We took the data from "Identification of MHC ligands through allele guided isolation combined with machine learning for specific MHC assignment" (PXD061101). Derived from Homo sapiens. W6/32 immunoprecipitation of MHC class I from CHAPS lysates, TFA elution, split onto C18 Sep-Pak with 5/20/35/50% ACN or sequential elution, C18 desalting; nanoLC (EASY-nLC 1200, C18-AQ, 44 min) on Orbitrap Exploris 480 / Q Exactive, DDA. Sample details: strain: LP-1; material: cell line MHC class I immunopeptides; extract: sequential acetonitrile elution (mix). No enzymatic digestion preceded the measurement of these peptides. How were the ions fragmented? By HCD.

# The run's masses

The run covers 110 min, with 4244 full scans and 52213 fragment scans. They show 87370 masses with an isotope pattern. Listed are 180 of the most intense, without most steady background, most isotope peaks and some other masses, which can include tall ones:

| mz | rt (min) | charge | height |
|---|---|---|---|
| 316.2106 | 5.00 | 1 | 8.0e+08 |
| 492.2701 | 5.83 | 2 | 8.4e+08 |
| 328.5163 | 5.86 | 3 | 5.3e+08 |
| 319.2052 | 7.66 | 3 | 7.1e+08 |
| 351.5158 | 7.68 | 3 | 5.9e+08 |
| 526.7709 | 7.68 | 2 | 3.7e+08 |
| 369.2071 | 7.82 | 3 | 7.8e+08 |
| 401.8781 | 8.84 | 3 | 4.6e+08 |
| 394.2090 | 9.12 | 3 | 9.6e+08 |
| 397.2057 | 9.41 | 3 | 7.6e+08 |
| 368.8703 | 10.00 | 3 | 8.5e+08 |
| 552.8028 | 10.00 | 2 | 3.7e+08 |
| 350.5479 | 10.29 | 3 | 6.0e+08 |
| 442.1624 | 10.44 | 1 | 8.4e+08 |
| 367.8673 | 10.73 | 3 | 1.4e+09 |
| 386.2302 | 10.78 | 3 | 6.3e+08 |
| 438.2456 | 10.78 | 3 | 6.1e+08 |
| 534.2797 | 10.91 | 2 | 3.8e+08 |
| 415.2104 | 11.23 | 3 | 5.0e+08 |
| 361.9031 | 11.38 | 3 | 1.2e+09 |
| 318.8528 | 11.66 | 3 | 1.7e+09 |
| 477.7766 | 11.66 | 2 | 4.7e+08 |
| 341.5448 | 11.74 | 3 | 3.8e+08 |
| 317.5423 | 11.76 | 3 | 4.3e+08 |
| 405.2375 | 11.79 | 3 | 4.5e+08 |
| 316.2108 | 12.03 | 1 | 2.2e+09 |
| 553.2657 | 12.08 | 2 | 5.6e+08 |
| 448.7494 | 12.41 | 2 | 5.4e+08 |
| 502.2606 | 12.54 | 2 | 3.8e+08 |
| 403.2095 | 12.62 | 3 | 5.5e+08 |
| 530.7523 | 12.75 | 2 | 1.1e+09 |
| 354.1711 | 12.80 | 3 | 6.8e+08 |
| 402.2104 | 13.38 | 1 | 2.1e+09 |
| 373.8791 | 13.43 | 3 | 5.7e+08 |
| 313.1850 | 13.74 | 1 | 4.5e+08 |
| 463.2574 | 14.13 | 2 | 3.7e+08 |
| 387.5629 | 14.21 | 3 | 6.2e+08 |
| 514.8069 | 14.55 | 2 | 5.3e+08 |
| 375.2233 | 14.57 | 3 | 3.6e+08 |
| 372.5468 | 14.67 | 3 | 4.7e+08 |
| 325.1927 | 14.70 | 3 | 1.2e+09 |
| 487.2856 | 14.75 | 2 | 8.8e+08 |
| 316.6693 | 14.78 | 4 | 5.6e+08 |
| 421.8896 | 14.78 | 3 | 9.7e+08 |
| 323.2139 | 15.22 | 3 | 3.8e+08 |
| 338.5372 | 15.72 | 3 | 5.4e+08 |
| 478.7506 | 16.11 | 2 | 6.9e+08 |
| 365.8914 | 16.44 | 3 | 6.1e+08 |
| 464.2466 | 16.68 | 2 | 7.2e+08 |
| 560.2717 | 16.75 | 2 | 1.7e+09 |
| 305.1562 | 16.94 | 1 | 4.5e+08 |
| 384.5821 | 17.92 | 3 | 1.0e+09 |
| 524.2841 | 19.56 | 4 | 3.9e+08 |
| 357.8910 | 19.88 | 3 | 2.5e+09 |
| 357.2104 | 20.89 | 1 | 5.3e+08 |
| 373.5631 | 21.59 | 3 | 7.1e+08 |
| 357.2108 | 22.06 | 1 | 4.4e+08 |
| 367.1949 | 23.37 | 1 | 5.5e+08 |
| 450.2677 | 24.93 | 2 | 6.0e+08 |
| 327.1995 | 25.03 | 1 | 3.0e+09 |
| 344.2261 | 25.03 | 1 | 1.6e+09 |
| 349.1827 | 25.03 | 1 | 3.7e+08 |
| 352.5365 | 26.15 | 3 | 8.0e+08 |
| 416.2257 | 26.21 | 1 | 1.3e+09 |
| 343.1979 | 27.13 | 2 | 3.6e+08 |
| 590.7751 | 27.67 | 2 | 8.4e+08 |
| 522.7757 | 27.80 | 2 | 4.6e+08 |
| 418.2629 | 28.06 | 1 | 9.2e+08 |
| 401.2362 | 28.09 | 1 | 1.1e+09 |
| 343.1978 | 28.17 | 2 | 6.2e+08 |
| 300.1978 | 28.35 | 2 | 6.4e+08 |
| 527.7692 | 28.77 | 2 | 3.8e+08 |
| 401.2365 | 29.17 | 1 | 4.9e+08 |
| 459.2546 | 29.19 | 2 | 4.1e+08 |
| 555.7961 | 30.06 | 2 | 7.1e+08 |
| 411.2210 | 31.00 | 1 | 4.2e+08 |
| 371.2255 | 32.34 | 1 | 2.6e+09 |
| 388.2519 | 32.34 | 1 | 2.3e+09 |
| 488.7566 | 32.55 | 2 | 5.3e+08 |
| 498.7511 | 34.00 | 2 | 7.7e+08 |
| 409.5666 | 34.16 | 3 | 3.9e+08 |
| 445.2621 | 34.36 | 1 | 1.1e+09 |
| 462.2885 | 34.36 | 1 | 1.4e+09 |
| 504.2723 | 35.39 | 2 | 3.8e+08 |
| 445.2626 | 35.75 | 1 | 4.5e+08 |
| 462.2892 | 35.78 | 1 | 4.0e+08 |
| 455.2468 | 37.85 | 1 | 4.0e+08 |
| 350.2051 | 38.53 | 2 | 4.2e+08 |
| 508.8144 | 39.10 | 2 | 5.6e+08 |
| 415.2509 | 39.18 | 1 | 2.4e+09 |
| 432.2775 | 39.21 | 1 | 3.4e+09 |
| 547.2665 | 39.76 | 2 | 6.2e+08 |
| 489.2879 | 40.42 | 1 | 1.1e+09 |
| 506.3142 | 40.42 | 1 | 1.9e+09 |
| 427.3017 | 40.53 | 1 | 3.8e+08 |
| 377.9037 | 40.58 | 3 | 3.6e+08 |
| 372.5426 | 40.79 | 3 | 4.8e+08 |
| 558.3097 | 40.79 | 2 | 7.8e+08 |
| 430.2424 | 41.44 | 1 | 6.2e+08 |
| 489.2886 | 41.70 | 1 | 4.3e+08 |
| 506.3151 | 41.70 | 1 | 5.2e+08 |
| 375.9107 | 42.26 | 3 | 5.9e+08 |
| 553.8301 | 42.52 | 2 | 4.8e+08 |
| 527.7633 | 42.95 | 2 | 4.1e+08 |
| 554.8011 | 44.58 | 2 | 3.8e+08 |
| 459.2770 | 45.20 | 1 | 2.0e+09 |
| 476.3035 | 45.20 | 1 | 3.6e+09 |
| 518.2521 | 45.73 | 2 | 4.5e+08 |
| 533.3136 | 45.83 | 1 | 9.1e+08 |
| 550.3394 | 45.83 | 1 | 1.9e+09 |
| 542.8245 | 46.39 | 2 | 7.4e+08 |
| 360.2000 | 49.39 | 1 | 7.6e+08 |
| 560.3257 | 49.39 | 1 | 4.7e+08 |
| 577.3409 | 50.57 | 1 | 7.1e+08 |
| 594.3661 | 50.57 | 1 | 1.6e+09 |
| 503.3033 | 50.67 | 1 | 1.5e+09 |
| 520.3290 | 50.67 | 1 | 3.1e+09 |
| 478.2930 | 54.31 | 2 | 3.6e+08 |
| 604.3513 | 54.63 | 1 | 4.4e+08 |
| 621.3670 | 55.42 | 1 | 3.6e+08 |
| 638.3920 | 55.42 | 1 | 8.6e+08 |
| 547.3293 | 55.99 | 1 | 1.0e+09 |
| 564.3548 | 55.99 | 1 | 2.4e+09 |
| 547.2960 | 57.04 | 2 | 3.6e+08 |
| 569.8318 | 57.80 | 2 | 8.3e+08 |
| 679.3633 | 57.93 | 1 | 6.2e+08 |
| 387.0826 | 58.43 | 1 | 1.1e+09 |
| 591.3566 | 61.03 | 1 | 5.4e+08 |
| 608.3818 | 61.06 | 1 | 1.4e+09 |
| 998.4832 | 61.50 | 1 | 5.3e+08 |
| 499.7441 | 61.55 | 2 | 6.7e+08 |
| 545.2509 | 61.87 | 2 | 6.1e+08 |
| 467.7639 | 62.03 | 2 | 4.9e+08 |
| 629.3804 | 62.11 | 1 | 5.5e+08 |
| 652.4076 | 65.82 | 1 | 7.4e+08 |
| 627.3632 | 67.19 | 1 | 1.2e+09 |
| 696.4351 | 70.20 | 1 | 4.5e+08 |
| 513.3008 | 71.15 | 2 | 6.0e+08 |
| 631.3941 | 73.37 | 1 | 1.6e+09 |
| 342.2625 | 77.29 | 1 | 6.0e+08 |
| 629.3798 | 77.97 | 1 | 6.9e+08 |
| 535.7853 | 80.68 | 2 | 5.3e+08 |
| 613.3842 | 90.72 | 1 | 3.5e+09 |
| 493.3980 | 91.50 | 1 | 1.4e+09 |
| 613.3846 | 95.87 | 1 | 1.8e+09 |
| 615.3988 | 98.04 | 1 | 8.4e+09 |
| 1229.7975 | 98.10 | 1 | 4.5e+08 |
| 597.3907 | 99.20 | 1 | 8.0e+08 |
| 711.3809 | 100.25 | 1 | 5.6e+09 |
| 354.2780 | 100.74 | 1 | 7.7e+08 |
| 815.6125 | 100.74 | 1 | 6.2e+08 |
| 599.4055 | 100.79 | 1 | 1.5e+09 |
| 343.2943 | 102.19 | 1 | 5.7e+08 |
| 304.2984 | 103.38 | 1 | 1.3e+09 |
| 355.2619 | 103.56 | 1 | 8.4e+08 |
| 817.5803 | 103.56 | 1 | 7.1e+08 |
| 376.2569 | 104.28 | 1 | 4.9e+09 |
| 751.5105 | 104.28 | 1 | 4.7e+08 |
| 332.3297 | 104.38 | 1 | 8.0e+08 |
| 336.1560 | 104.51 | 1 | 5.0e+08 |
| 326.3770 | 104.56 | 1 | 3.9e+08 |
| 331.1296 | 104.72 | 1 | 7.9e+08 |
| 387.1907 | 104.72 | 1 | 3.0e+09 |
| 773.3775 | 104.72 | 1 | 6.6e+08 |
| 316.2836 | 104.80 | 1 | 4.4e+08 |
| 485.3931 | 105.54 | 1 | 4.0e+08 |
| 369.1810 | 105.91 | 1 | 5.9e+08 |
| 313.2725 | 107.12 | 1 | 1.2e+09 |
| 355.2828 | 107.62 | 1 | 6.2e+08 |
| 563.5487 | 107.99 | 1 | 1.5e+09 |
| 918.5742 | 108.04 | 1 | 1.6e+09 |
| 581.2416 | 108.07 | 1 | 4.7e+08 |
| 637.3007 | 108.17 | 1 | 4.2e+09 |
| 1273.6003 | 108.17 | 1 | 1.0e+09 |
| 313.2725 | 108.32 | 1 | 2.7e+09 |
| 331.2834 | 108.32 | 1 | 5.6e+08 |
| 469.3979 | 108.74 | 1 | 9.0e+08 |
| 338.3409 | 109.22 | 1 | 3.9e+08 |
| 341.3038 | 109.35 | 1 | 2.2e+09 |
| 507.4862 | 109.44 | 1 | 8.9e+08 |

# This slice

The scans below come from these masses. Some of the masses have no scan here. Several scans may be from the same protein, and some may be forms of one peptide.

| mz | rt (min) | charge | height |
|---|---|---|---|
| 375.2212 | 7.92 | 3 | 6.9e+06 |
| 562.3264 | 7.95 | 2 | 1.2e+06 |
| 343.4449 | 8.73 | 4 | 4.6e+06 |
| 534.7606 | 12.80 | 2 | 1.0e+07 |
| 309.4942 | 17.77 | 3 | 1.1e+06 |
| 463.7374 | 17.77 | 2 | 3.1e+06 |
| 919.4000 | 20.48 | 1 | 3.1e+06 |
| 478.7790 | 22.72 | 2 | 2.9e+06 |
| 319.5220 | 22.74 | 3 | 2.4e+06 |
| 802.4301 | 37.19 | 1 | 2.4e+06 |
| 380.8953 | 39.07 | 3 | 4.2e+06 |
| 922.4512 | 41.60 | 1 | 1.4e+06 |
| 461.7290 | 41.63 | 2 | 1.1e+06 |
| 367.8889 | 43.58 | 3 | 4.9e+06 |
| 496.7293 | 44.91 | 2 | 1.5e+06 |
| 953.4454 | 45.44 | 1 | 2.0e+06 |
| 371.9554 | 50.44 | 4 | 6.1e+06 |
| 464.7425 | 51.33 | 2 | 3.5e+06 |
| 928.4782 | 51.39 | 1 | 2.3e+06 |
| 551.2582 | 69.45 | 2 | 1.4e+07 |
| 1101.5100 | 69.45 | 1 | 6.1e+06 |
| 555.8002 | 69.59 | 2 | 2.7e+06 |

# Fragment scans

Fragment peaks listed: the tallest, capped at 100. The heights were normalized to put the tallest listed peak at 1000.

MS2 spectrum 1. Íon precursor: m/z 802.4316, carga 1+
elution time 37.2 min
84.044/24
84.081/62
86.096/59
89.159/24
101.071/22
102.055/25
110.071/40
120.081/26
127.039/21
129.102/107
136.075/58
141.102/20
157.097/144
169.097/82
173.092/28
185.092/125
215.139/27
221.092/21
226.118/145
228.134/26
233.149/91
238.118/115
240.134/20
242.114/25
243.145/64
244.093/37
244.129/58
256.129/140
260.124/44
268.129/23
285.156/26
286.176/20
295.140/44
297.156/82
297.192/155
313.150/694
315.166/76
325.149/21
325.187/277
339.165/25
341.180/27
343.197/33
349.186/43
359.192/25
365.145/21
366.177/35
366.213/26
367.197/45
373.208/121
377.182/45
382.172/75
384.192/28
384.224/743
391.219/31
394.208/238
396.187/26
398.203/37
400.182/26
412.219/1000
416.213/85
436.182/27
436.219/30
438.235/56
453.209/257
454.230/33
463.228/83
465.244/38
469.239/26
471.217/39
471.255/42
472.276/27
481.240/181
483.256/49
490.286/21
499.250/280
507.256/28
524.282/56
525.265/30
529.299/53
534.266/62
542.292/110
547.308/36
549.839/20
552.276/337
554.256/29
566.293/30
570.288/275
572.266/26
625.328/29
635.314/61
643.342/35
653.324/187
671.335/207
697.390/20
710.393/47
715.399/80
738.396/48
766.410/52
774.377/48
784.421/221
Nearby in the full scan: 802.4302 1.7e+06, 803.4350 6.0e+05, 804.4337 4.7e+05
Suggested sequence: SPAGVSATL
Match confidence: 99%
Protein: Glutaminase kidney isoform, mitochondrial (GLS, O94925)
Ions assigned:
L/I immonium 86.096
int. PA-CO 141.102
a2 157.097
int. PA 169.097
int. AT 173.092
b2 185.092
y2-H2O 215.139
int. PAG 226.118
a3 228.134
y2 233.149
int. SAT-H2O 242.114
int. GVS 244.129
b3 256.129
int. SAT 260.124
a4 285.156
y3-H2O 286.176
b4-H2O 295.140
b4 313.150
int. AGVS 315.166
int. PAGV 325.187
int. VSAT 359.192
y4-H2O 373.208
a5 384.224
y4 391.219
b5-H2O 394.208
b5 412.219
a6 471.255
y5-H2O 472.276
b6-H2O 481.240
int. PAGVSA 483.256
y5 490.286
b6 499.250
y6-H2O 529.299
a7 542.292
y6 547.308
b7-H2O 552.276
b7 570.288
a8 643.342
b8-H2O 653.324
b8 671.335
y8-H2O 697.390
y8 715.399
prec-H2O 784.421

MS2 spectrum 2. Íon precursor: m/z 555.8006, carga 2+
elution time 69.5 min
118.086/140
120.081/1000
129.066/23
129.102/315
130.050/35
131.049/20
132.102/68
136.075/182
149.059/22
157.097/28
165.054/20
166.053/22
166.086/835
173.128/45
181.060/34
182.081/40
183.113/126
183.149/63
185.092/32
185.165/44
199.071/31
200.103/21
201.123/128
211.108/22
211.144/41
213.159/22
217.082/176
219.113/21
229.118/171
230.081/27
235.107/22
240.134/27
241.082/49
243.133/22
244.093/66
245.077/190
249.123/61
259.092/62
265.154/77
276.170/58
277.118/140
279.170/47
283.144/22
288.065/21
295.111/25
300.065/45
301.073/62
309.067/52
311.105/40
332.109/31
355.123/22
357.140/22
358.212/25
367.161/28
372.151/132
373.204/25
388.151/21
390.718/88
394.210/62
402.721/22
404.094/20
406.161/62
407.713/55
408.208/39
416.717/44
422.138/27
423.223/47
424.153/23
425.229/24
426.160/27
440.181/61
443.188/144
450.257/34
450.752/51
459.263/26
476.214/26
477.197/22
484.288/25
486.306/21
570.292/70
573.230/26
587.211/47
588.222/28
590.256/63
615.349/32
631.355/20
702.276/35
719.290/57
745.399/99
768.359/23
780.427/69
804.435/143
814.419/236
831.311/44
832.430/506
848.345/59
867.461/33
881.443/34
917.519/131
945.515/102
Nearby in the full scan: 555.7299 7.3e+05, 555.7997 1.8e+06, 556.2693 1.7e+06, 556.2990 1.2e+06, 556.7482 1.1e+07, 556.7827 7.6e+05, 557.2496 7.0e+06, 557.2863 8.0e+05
Suggested sequence: LVRDFNSIF
Match confidence: 98%
Protein: HCLS1-associated protein X-1 (HAX1, O00165)
Ions assigned:
F immonium 120.081
y1 166.086
a2 185.165
b2 213.159
y2 279.170
b6^2 373.204
b7-H2O^2 407.713
b7-NH3^2 408.208
b7^2 416.717
b4 484.288
b5 631.355
b6 745.399
a7 804.435
b7-H2O 814.419
b7 832.430
a8 917.519
b8 945.515

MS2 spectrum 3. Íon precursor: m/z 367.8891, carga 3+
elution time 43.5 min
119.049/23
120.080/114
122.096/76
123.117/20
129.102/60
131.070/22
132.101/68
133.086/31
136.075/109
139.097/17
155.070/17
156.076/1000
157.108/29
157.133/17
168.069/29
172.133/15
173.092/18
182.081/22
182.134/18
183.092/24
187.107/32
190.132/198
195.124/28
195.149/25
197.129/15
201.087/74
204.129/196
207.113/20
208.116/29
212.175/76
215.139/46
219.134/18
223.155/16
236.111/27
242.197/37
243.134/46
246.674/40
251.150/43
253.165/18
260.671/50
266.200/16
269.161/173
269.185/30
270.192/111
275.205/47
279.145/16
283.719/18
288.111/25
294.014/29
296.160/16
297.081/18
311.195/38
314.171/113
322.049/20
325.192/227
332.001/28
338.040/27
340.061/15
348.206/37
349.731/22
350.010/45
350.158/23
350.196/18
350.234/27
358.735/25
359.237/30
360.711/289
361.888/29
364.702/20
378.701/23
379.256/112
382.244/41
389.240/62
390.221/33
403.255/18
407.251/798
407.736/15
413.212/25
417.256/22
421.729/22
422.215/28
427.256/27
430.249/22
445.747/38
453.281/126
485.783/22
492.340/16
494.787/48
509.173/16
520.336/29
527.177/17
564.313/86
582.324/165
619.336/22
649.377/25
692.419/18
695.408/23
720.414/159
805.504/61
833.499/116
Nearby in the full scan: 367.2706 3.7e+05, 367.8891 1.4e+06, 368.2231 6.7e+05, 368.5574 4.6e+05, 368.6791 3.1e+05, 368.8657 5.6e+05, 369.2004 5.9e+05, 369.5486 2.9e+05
Suggested sequence: RLHIEALLH
Match confidence: 99%
Protein: Insulin-degrading enzyme (IDE, P14735)
Ions assigned:
y1 156.076
int. EA-CO 173.092
b3-H2O^2 195.124
int. EA 201.087
b3^2 204.129
int. IE-CO 215.139
a2 242.197
int. IE 243.134
y2-H2O 251.150
b2-NH3 253.165
b4^2 260.671
y2 269.161
b2 270.192
int. IEA-H2O 296.160
int. IEA 314.171
b5^2 325.192
y6^2 348.206
b6^2 360.711
prec-H2O^3 361.888
a3 379.256
y3 382.244
b3-H2O 389.240
b3-NH3 390.221
b3 407.251
y7-H2O^2 407.736
b7^2 417.256
int. IEAL 427.256
y4 453.281
a4 492.340
b4 520.336
y5-H2O 564.313
y5 582.324
b5 649.377
a6 692.419
y6 695.408
b6 720.414
a7 805.504
b7 833.499

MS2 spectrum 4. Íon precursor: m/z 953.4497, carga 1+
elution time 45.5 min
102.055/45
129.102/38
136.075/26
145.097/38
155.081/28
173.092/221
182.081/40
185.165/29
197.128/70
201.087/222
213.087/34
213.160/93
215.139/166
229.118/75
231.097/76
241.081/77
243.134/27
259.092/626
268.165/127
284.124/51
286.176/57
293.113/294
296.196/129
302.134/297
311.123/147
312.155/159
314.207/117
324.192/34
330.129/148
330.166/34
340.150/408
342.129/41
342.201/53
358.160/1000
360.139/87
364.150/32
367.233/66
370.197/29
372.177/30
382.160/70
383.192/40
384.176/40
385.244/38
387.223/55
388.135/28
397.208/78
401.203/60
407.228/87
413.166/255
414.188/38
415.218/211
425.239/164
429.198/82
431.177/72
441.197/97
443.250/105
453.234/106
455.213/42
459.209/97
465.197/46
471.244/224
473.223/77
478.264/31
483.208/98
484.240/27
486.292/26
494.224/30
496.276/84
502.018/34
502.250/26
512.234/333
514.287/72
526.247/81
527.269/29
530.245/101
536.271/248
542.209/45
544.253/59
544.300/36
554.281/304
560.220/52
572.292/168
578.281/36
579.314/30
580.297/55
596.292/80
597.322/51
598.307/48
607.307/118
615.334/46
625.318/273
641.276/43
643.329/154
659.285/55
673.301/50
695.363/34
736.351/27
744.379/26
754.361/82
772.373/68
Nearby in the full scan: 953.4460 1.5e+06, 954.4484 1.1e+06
Suggested sequence: EEVLTAEY
Match confidence: 99%
Protein: Insulin-degrading enzyme (IDE, P14735)
Ions assigned:
a1 102.055
Y immonium 136.075
y1 182.081
a2 231.097
b2 259.092
int. LTA-H2O 268.165
int. TAE-H2O 284.124
int. LTA 286.176
y2-H2O 293.113
int. VLT-H2O 296.196
int. TAE 302.134
y2 311.123
int. VLT 314.207
int. EVL-H2O 324.192
a3 330.166
int. EVL 342.201
b3 358.160
y3-H2O 364.150
y3 382.160
int. VLTA 385.244
int. LTAE 415.218
a4 443.250
b4-H2O 453.234
y4-H2O 465.197
b4 471.244
y4 483.208
a5 544.300
b5-H2O 554.281
b5 572.292
y5-H2O 578.281
y5 596.292
a6 615.334
b6-H2O 625.318
b6 643.329
y6 695.363
a7 744.379
b7-H2O 754.361
b7 772.373

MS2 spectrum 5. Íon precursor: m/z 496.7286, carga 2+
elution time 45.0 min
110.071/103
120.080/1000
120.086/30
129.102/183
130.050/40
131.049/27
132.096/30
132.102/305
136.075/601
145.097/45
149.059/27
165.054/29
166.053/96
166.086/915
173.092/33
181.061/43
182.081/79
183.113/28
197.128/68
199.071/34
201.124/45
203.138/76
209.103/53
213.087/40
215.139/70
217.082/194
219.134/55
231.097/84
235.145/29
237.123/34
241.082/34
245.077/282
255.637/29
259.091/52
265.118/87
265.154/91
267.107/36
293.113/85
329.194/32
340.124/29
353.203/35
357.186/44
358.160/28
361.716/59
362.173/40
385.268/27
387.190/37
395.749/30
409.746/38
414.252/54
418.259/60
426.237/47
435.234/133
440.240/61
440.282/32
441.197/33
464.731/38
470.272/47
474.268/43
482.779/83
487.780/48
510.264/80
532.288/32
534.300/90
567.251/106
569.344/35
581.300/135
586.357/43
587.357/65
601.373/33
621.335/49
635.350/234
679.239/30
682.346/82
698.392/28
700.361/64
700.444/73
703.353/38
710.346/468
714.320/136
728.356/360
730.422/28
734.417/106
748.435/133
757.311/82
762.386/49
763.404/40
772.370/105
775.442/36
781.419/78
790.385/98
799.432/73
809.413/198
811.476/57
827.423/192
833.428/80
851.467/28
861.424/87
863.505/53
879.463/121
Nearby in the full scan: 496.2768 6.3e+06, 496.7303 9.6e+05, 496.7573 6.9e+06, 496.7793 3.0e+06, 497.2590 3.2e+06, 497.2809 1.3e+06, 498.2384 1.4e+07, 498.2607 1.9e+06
Suggested sequence: none found

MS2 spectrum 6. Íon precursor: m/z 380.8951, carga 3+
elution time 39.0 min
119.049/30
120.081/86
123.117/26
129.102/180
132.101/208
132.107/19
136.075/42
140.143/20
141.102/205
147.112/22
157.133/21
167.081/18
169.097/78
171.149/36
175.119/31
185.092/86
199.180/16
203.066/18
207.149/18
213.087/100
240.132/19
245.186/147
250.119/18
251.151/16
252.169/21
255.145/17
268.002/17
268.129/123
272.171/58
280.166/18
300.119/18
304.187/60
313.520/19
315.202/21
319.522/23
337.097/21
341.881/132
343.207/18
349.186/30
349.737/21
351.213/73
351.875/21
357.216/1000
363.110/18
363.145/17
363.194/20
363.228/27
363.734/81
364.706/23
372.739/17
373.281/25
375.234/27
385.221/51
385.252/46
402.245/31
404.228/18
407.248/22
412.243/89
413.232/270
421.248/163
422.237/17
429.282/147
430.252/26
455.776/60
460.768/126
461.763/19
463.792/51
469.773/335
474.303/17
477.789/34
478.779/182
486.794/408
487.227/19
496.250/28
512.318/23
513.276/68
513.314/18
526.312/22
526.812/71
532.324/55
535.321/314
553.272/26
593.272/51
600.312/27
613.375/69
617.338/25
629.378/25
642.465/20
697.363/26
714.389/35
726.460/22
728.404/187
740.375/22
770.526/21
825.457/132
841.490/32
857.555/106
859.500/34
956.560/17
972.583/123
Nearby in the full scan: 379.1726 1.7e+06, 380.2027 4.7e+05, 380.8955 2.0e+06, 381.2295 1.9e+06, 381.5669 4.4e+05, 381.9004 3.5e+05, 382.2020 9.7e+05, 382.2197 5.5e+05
Suggested sequence: APDSQRLKLL
Match confidence: 99%
Protein: Structural maintenance of chromosomes protein 3 (SMC3, Q9UQE7)
Ions assigned:
y1 132.101
a2 141.102
b2 169.097
y2 245.186
int. PDS 300.119
y9^3 357.216
y3 373.281
y7^2 429.282
y8-H2O^2 477.789
y8^2 486.794
int. DSQR 487.227
y9-H2O^2 526.312
y9-NH3^2 526.812
y9^2 535.321
y5 642.465
int. PDSQRL 697.363
y6 770.526
y7 857.555
y8 972.583

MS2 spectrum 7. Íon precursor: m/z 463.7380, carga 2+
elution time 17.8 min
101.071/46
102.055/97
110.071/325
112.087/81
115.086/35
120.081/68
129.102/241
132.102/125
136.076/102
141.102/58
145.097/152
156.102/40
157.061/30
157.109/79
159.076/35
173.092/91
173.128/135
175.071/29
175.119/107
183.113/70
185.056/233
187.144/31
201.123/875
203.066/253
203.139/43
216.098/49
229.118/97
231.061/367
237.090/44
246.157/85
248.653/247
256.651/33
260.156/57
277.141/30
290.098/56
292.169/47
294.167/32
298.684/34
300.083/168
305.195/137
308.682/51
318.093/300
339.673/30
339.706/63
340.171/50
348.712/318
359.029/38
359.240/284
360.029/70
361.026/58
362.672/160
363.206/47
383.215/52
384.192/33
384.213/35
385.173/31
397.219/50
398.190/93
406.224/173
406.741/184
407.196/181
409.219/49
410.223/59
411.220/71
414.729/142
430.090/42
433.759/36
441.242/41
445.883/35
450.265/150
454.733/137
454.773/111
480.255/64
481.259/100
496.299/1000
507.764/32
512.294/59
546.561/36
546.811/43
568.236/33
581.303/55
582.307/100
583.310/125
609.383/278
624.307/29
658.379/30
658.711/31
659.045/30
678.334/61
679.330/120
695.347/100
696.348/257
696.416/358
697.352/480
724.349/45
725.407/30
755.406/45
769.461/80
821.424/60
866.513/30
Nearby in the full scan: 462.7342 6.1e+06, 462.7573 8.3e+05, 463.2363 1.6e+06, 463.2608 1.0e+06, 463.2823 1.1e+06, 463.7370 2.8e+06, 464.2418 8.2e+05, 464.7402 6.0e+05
Suggested sequence: DDSLHRAL
Match confidence: 95%
Protein: Partitioning defective 6 homolog alpha (PARD6A, Q9NPB6)
Ions assigned:
H immonium 110.071
R-NH3 immonium 112.087
y1 132.102
int. SL-CO 173.128
int. SL-H2O 183.113
int. SL 201.123
a2 203.066
y2 203.139
b2 231.061
y4^2 248.653
a3 290.098
int. HR 294.167
b3-H2O 300.083
y5^2 305.195
b3 318.093
y6-H2O^2 339.706
y6^2 348.712
y3 359.240
b6^2 362.672
y7-H2O^2 397.219
b7^2 398.190
y7^2 406.224
prec-H2O^2 454.733
y4 496.299
b5 568.236
y5 609.383
y6 696.416

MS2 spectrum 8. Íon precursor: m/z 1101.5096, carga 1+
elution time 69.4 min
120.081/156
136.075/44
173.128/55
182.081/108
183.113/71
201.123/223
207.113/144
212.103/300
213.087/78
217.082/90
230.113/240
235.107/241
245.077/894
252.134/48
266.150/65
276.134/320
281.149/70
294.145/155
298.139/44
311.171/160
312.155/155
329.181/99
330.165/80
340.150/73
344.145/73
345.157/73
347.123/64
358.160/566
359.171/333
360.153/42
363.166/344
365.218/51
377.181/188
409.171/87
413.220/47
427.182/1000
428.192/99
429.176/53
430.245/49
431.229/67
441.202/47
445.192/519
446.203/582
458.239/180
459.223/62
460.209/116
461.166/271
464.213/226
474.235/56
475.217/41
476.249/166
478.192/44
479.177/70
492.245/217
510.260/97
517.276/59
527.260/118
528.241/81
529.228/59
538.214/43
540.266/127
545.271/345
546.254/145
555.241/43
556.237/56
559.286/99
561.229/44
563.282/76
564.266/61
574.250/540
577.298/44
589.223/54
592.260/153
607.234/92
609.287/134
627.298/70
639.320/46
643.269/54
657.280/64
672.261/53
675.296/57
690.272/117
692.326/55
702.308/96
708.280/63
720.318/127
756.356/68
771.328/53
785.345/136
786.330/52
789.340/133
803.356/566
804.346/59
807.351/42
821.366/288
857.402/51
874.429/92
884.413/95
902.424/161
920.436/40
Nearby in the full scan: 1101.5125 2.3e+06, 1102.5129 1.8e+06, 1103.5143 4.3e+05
Suggested sequence: DEISFQTVY
Match confidence: 99%
Protein: Arf-GAP with GTPase, ANK repeat and PH domain-containing protein 3 (AGAP3, Q96P47) (or a close relative)
Ions assigned:
F immonium 120.081
Y immonium 136.075
int. IS-CO 173.128
y1 182.081
int. IS-H2O 183.113
int. IS 201.123
int. SF-CO 207.113
int. QT-H2O 212.103
a2 217.082
int. QT 230.113
int. SF 235.107
b2 245.077
int. FQ 276.134
y2 281.149
int. QTV-H2O 311.171
int. QTV 329.181
a3 330.165
int. SFQ-H2O 345.157
b3 358.160
int. FQT-H2O 359.171
int. SFQ 363.166
int. FQT 377.181
b4-H2O 427.182
b4 445.192
int. SFQT 464.213
int. ISFQ 476.249
y4-H2O 492.245
y4 510.260
a5 564.266
b5-H2O 574.250
b5 592.260
a6 692.326
b6-H2O 702.308
b6 720.318
b7-H2O 803.356
b7-NH3 804.346
b7 821.366
b8-H2O 902.424
b8 920.436

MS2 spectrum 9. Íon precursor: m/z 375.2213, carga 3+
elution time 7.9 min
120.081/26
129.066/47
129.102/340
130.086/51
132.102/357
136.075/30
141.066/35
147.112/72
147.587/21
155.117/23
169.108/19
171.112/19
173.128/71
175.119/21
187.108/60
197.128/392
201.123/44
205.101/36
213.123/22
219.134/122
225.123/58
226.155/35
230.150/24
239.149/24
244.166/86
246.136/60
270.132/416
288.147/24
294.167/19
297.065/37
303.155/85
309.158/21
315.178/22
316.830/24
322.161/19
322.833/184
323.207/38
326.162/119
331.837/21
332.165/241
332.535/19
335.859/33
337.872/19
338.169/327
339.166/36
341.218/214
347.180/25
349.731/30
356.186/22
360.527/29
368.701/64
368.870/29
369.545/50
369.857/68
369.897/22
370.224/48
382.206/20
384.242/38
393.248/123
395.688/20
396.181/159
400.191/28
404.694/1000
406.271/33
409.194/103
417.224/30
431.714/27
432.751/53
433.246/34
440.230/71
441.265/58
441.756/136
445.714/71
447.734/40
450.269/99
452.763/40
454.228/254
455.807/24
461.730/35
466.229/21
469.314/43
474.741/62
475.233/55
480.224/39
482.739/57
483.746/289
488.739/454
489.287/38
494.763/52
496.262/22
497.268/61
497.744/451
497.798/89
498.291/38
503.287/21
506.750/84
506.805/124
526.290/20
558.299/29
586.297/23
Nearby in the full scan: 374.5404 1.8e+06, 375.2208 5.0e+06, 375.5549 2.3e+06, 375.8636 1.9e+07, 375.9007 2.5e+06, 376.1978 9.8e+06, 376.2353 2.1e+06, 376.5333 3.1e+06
Suggested sequence: (pyro)-QLNSTKKPPK
Match confidence: 99%
Protein: Bromodomain-containing protein 2 (BRD2, P25440)
Ions assigned:
y1-H2O 129.102
y1-NH3 130.086
y1 147.112
y3^2 171.112
a2 197.128
b2 225.123
y2-H2O 226.155
y2 244.166
y3-H2O 323.207
b3 339.166
y3 341.218
y6^2 349.731
prec-NH3^3 369.545
y7-H2O^2 384.242
y7^2 393.248
y8-H2O^2 441.265
y8-NH3^2 441.756
y8^2 450.269
y4 469.314

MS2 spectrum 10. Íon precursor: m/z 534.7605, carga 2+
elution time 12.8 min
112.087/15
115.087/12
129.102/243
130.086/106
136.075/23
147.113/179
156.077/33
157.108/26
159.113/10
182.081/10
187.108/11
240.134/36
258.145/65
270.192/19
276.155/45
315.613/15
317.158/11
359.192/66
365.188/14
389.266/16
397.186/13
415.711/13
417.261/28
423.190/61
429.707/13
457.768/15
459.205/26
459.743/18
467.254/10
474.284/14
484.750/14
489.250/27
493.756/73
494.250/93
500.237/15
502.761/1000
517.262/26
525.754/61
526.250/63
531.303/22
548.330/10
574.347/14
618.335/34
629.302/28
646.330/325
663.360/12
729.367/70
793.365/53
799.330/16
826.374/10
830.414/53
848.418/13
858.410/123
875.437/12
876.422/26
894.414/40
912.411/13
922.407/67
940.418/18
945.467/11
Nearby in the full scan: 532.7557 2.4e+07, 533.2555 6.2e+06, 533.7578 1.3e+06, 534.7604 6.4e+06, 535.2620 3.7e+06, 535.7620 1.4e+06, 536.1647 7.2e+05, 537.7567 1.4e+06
Suggested sequence: RLFGGDM(ox)EK
Match confidence: 99%
Protein: Rho GTPase-activating protein 4 (ARHGAP4, P98171)
Ions assigned:
R-NH3 immonium 112.087
y1-H2O 129.102
y1-NH3 130.086
y1 147.113
y2-H2O 258.145
b2 270.192
y2 276.155
y3-CH4SO 359.192
a3 389.266
b7^2 397.186
b3 417.261
y3 423.190
b4 474.284
prec-CH4SO^2 502.761
prec-H2O^2 525.754
prec-NH3^2 526.250
b5 531.303
a6 618.335
b6-NH3 629.302
b6 646.330
b7-CH4SO 729.367
b7 793.365
y7 799.330
y8-CH4SO 848.418
b8-CH4SO 858.410
a8 894.414
y8 912.411
b8 922.407

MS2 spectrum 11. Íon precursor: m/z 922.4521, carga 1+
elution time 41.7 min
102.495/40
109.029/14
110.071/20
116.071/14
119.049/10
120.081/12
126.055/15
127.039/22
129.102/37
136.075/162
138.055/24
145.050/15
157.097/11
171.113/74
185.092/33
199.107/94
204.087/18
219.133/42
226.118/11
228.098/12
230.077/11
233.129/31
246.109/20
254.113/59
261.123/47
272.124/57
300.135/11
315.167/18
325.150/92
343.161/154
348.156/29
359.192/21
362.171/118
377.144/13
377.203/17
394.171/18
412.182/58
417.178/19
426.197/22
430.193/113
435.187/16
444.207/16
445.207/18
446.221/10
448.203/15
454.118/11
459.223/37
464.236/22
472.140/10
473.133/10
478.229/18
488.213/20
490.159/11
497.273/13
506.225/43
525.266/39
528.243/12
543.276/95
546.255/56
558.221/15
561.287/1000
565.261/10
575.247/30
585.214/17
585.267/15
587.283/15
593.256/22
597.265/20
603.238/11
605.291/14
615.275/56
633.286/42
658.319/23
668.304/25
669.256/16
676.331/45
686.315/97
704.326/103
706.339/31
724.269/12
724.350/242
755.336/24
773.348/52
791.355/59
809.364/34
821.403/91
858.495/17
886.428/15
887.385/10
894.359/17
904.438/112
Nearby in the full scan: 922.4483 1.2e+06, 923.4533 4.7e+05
Suggested sequence: TPYPSSASL
Match confidence: 99%
Protein: Protein diaphanous homolog 3 (DIAPH3, Q9NSV4)
Ions assigned:
Y immonium 136.075
int. PS-CO 157.097
a2 171.113
int. PS 185.092
b2 199.107
y2 219.133
int. SSA-H2O 228.098
int. PY-CO 233.129
int. SSA 246.109
int. PSS-H2O 254.113
int. PY 261.123
int. PSS 272.124
int. PSSA 343.161
int. YPS 348.156
y4-H2O 359.192
b3 362.171
y4 377.203
int. PSSAS 430.193
int. YPSS 435.187
int. PYPS 445.207
y5-H2O 446.221
b4 459.223
y5 464.236
b5-H2O 528.243
y6-H2O 543.276
b5 546.255
y6 561.287
a6 605.291
b6-H2O 615.275
b6 633.286
a7 676.331
b7-H2O 686.315
b7 704.326
y7-H2O 706.339
y7 724.350
b8-H2O 773.348
b8 791.355
y8 821.403
prec-H2O 904.438

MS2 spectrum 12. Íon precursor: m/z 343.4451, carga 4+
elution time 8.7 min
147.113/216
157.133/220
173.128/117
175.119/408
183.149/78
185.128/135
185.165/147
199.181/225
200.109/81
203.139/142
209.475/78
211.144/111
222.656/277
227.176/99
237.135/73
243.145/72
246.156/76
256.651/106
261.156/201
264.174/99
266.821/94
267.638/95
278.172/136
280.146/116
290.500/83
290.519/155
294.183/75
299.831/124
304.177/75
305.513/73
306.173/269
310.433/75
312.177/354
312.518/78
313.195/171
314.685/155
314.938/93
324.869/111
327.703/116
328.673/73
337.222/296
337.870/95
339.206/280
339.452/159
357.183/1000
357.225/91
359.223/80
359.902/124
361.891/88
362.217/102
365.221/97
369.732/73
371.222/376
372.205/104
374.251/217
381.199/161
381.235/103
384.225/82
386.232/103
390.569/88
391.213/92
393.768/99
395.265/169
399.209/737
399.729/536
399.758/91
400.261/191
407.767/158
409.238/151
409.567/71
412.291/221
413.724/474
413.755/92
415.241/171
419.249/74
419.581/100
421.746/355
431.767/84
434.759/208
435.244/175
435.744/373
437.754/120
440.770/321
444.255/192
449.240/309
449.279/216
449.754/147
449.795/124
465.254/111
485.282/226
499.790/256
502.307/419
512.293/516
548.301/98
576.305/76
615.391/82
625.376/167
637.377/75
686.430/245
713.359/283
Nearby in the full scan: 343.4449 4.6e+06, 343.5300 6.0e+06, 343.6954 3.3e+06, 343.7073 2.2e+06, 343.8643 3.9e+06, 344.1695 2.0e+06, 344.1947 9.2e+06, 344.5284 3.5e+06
Suggested sequence: DNM(ox)KKIILSHR
Match confidence: 99%
Protein: Monoacylglycerol lipase ABHD2 (ABHD2, P08910)
Ions assigned:
y1 175.119
y3^2 200.109
y4^2 256.651
y2 312.177
y5^2 313.195
y10^4 314.685
y10^4 M+1 314.938
y6^2 369.732
y3-H2O 381.199
y9^3 381.235
y3 399.209
y10^3 419.249
y10^3 M+1 419.581
y4 512.293
y5 625.376
Probably co-isolated: KVLALQARK, 3+, precursor 342.90. Ions: y1 147.113, y3 374.251, b4 412.291, y4 502.307, y5 615.391, y6 686.430

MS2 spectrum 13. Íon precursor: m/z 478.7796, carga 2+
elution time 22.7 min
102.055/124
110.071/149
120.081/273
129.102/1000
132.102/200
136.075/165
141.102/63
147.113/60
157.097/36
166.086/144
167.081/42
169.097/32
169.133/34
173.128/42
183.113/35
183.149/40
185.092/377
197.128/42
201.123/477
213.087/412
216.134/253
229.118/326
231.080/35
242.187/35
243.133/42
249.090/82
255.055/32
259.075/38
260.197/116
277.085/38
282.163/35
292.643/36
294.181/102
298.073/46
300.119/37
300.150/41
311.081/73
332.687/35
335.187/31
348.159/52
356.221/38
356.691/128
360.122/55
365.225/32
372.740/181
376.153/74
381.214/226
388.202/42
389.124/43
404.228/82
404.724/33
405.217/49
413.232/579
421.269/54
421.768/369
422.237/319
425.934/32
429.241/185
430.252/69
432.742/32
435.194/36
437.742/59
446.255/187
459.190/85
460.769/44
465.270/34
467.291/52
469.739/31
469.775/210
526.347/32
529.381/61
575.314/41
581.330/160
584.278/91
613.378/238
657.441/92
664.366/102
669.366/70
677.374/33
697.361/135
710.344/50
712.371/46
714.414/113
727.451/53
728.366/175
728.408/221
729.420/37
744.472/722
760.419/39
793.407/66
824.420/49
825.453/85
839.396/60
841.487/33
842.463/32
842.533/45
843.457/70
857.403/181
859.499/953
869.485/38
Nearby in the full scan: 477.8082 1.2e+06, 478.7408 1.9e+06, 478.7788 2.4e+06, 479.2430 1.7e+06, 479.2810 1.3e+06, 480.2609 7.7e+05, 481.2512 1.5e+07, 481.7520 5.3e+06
Suggested sequence: PDSQRLKL
Match confidence: 95%
Protein: Structural maintenance of chromosomes protein 3 (SMC3, Q9UQE7)
Ions assigned:
y1 132.102
a2 185.092
b2 213.087
y2-H2O 242.187
y2 260.197
b5^2 292.643
b3 300.119
y6^2 372.740
b7-H2O^2 404.228
b7^2 413.232
y7^2 430.252
prec-H2O^2 469.775
int. QRLK 526.347
y4 529.381
b5 584.278
y5 657.441
a6 669.366
b6 697.361
y6-NH3 727.451
y6 744.472
b7 825.453
y7-H2O 841.487
y7 859.499

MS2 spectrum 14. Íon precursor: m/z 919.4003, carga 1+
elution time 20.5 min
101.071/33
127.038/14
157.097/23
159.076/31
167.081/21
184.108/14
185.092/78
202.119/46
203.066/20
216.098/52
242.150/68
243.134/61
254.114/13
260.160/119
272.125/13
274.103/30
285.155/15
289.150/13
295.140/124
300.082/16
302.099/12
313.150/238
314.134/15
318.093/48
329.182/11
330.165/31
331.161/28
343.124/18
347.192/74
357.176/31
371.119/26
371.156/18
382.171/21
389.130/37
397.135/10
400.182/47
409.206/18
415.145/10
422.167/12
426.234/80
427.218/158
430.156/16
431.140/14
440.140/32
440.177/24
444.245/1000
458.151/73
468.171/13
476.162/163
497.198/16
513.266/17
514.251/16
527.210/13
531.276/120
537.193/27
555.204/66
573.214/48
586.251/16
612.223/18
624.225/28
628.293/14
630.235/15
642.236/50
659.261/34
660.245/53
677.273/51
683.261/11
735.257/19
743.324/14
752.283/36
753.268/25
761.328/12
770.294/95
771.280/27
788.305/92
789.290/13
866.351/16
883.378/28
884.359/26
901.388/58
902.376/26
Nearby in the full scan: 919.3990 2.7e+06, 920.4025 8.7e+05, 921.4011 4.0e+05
Suggested sequence: SADDSPSQL
Match confidence: 99%
Protein: Forkhead box protein O3 (FOXO3, O43524)
Ions assigned:
Q immonium 101.071
int. SP-CO 157.097
b2 159.076
int. SP-H2O 167.081
int. SP 185.092
int. DS 203.066
int. SQ 216.098
y2-H2O 242.150
int. SPS-H2O 254.114
y2 260.160
int. SPS 272.125
b3 274.103
int. PSQ-H2O 295.140
int. DDS-H2O 300.082
int. ADD 302.099
int. PSQ 313.150
int. DDS 318.093
y3-H2O 329.182
y3 347.192
b4-H2O 371.119
b4 389.130
int. SPSQ 400.182
int. DDSP 415.145
y4-H2O 426.234
y4-NH3 427.218
y4 444.245
b5-H2O 458.151
b5 476.162
y5-H2O 513.266
y5-NH3 514.251
y5 531.276
b6-H2O 555.204
b6 573.214
y6-H2O 628.293
b7-H2O 642.236
b7 660.245
y7-H2O 743.324
y7 761.328
b8-H2O 770.294
b8-NH3 771.280
b8 788.305
prec-H2O 901.388
prec-NH3 902.376

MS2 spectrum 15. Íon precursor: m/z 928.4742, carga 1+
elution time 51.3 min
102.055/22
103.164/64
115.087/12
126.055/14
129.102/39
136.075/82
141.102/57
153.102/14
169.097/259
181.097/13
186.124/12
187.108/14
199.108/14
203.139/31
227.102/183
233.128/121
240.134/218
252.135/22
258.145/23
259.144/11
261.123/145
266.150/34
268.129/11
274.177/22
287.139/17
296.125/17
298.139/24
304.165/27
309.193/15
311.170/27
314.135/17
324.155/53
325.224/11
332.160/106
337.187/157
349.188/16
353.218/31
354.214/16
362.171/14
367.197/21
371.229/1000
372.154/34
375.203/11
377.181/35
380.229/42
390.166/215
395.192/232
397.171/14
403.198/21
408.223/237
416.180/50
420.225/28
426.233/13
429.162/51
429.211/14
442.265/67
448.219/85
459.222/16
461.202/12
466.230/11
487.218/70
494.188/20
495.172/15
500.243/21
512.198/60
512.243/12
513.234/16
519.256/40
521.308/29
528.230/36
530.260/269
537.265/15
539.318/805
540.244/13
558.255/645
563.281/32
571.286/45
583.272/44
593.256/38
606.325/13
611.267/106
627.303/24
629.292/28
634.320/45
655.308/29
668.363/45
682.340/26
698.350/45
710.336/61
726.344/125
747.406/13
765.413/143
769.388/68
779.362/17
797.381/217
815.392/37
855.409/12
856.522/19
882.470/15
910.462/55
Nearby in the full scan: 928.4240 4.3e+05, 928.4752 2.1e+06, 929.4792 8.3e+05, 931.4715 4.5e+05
Suggested sequence: YPEPAPAAL
Match confidence: 99%
Protein: Interferon regulatory factor 2-binding protein 1 (IRF2BP1, Q8IU81)
Ions assigned:
E immonium 102.055
Y immonium 136.075
int. PA-CO 141.102
int. PA 169.097
int. PE-CO 199.108
y2 203.139
int. PE 227.102
a2 233.128
int. APA 240.134
b2 261.123
int. PAP 266.150
y3 274.177
int. EPA 298.139
int. APAA 311.170
int. PEP 324.155
int. PAPA 337.187
y4-H2O 353.218
a3 362.171
y4 371.229
b3 390.166
int. PEPA 395.192
int. PAPAA 408.223
y5 442.265
a4 459.222
b4 487.218
a5 530.260
y6 539.318
b5-H2O 540.244
b5 558.255
int. PEPAPA 563.281
b6 655.308
y7 668.363
a7 698.350
b7 726.344
y8-H2O 747.406
y8 765.413
a8 769.388
b8 797.381
prec-H2O 910.462

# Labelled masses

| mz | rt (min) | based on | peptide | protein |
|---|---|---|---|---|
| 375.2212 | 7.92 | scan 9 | (pyro)-QLNSTKKPPK | BRD2 |
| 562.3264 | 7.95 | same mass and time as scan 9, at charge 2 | (pyro)-QLNSTKKPPK | BRD2 |
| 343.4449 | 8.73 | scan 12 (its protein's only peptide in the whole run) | DNM(ox)KKIILSHR | ABHD2 (rests on one peptide) |
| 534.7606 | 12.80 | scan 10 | RLFGGDM(ox)EK | ARHGAP4 |
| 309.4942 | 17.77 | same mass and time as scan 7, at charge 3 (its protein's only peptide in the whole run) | DDSLHRAL | PARD6A (rests on one peptide) |
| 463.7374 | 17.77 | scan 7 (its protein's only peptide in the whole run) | DDSLHRAL | PARD6A (rests on one peptide) |
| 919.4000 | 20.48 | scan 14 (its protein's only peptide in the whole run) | SADDSPSQL | FOXO3 (rests on one peptide) |
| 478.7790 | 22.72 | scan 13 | PDSQRLKL | SMC3 |
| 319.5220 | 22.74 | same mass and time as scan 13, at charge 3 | PDSQRLKL | SMC3 |
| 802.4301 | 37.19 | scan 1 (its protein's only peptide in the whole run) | SPAGVSATL | GLS (rests on one peptide) |
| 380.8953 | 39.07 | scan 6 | APDSQRLKLL | SMC3 |
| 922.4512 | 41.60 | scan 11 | TPYPSSASL | DIAPH3 |
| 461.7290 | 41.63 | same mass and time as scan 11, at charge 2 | TPYPSSASL | DIAPH3 |
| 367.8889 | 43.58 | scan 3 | RLHIEALLH | IDE |
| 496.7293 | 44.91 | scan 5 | unknown | - |
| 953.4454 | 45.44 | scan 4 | EEVLTAEY | IDE |
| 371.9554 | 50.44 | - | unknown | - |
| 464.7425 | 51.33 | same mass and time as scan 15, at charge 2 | YPEPAPAAL | IRF2BP1 |
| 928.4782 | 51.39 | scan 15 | YPEPAPAAL | IRF2BP1 |
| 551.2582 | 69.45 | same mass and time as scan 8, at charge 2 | DEISFQTVY | AGAP3 (or a close relative) |
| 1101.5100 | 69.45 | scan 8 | DEISFQTVY | AGAP3 (or a close relative) |
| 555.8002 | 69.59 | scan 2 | LVRDFNSIF | HAX1 |

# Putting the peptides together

- Scans 3 and 4: 2 peptides of Insulin-degrading enzyme (IDE, P14735). These scans cover residues 447-454 and 722-730 of its 1019 residues.
- Scans 6 and 13: 2 peptides of Structural maintenance of chromosomes protein 3 (SMC3, Q9UQE7). These scans cover residues 150-159 of its 1217 residues.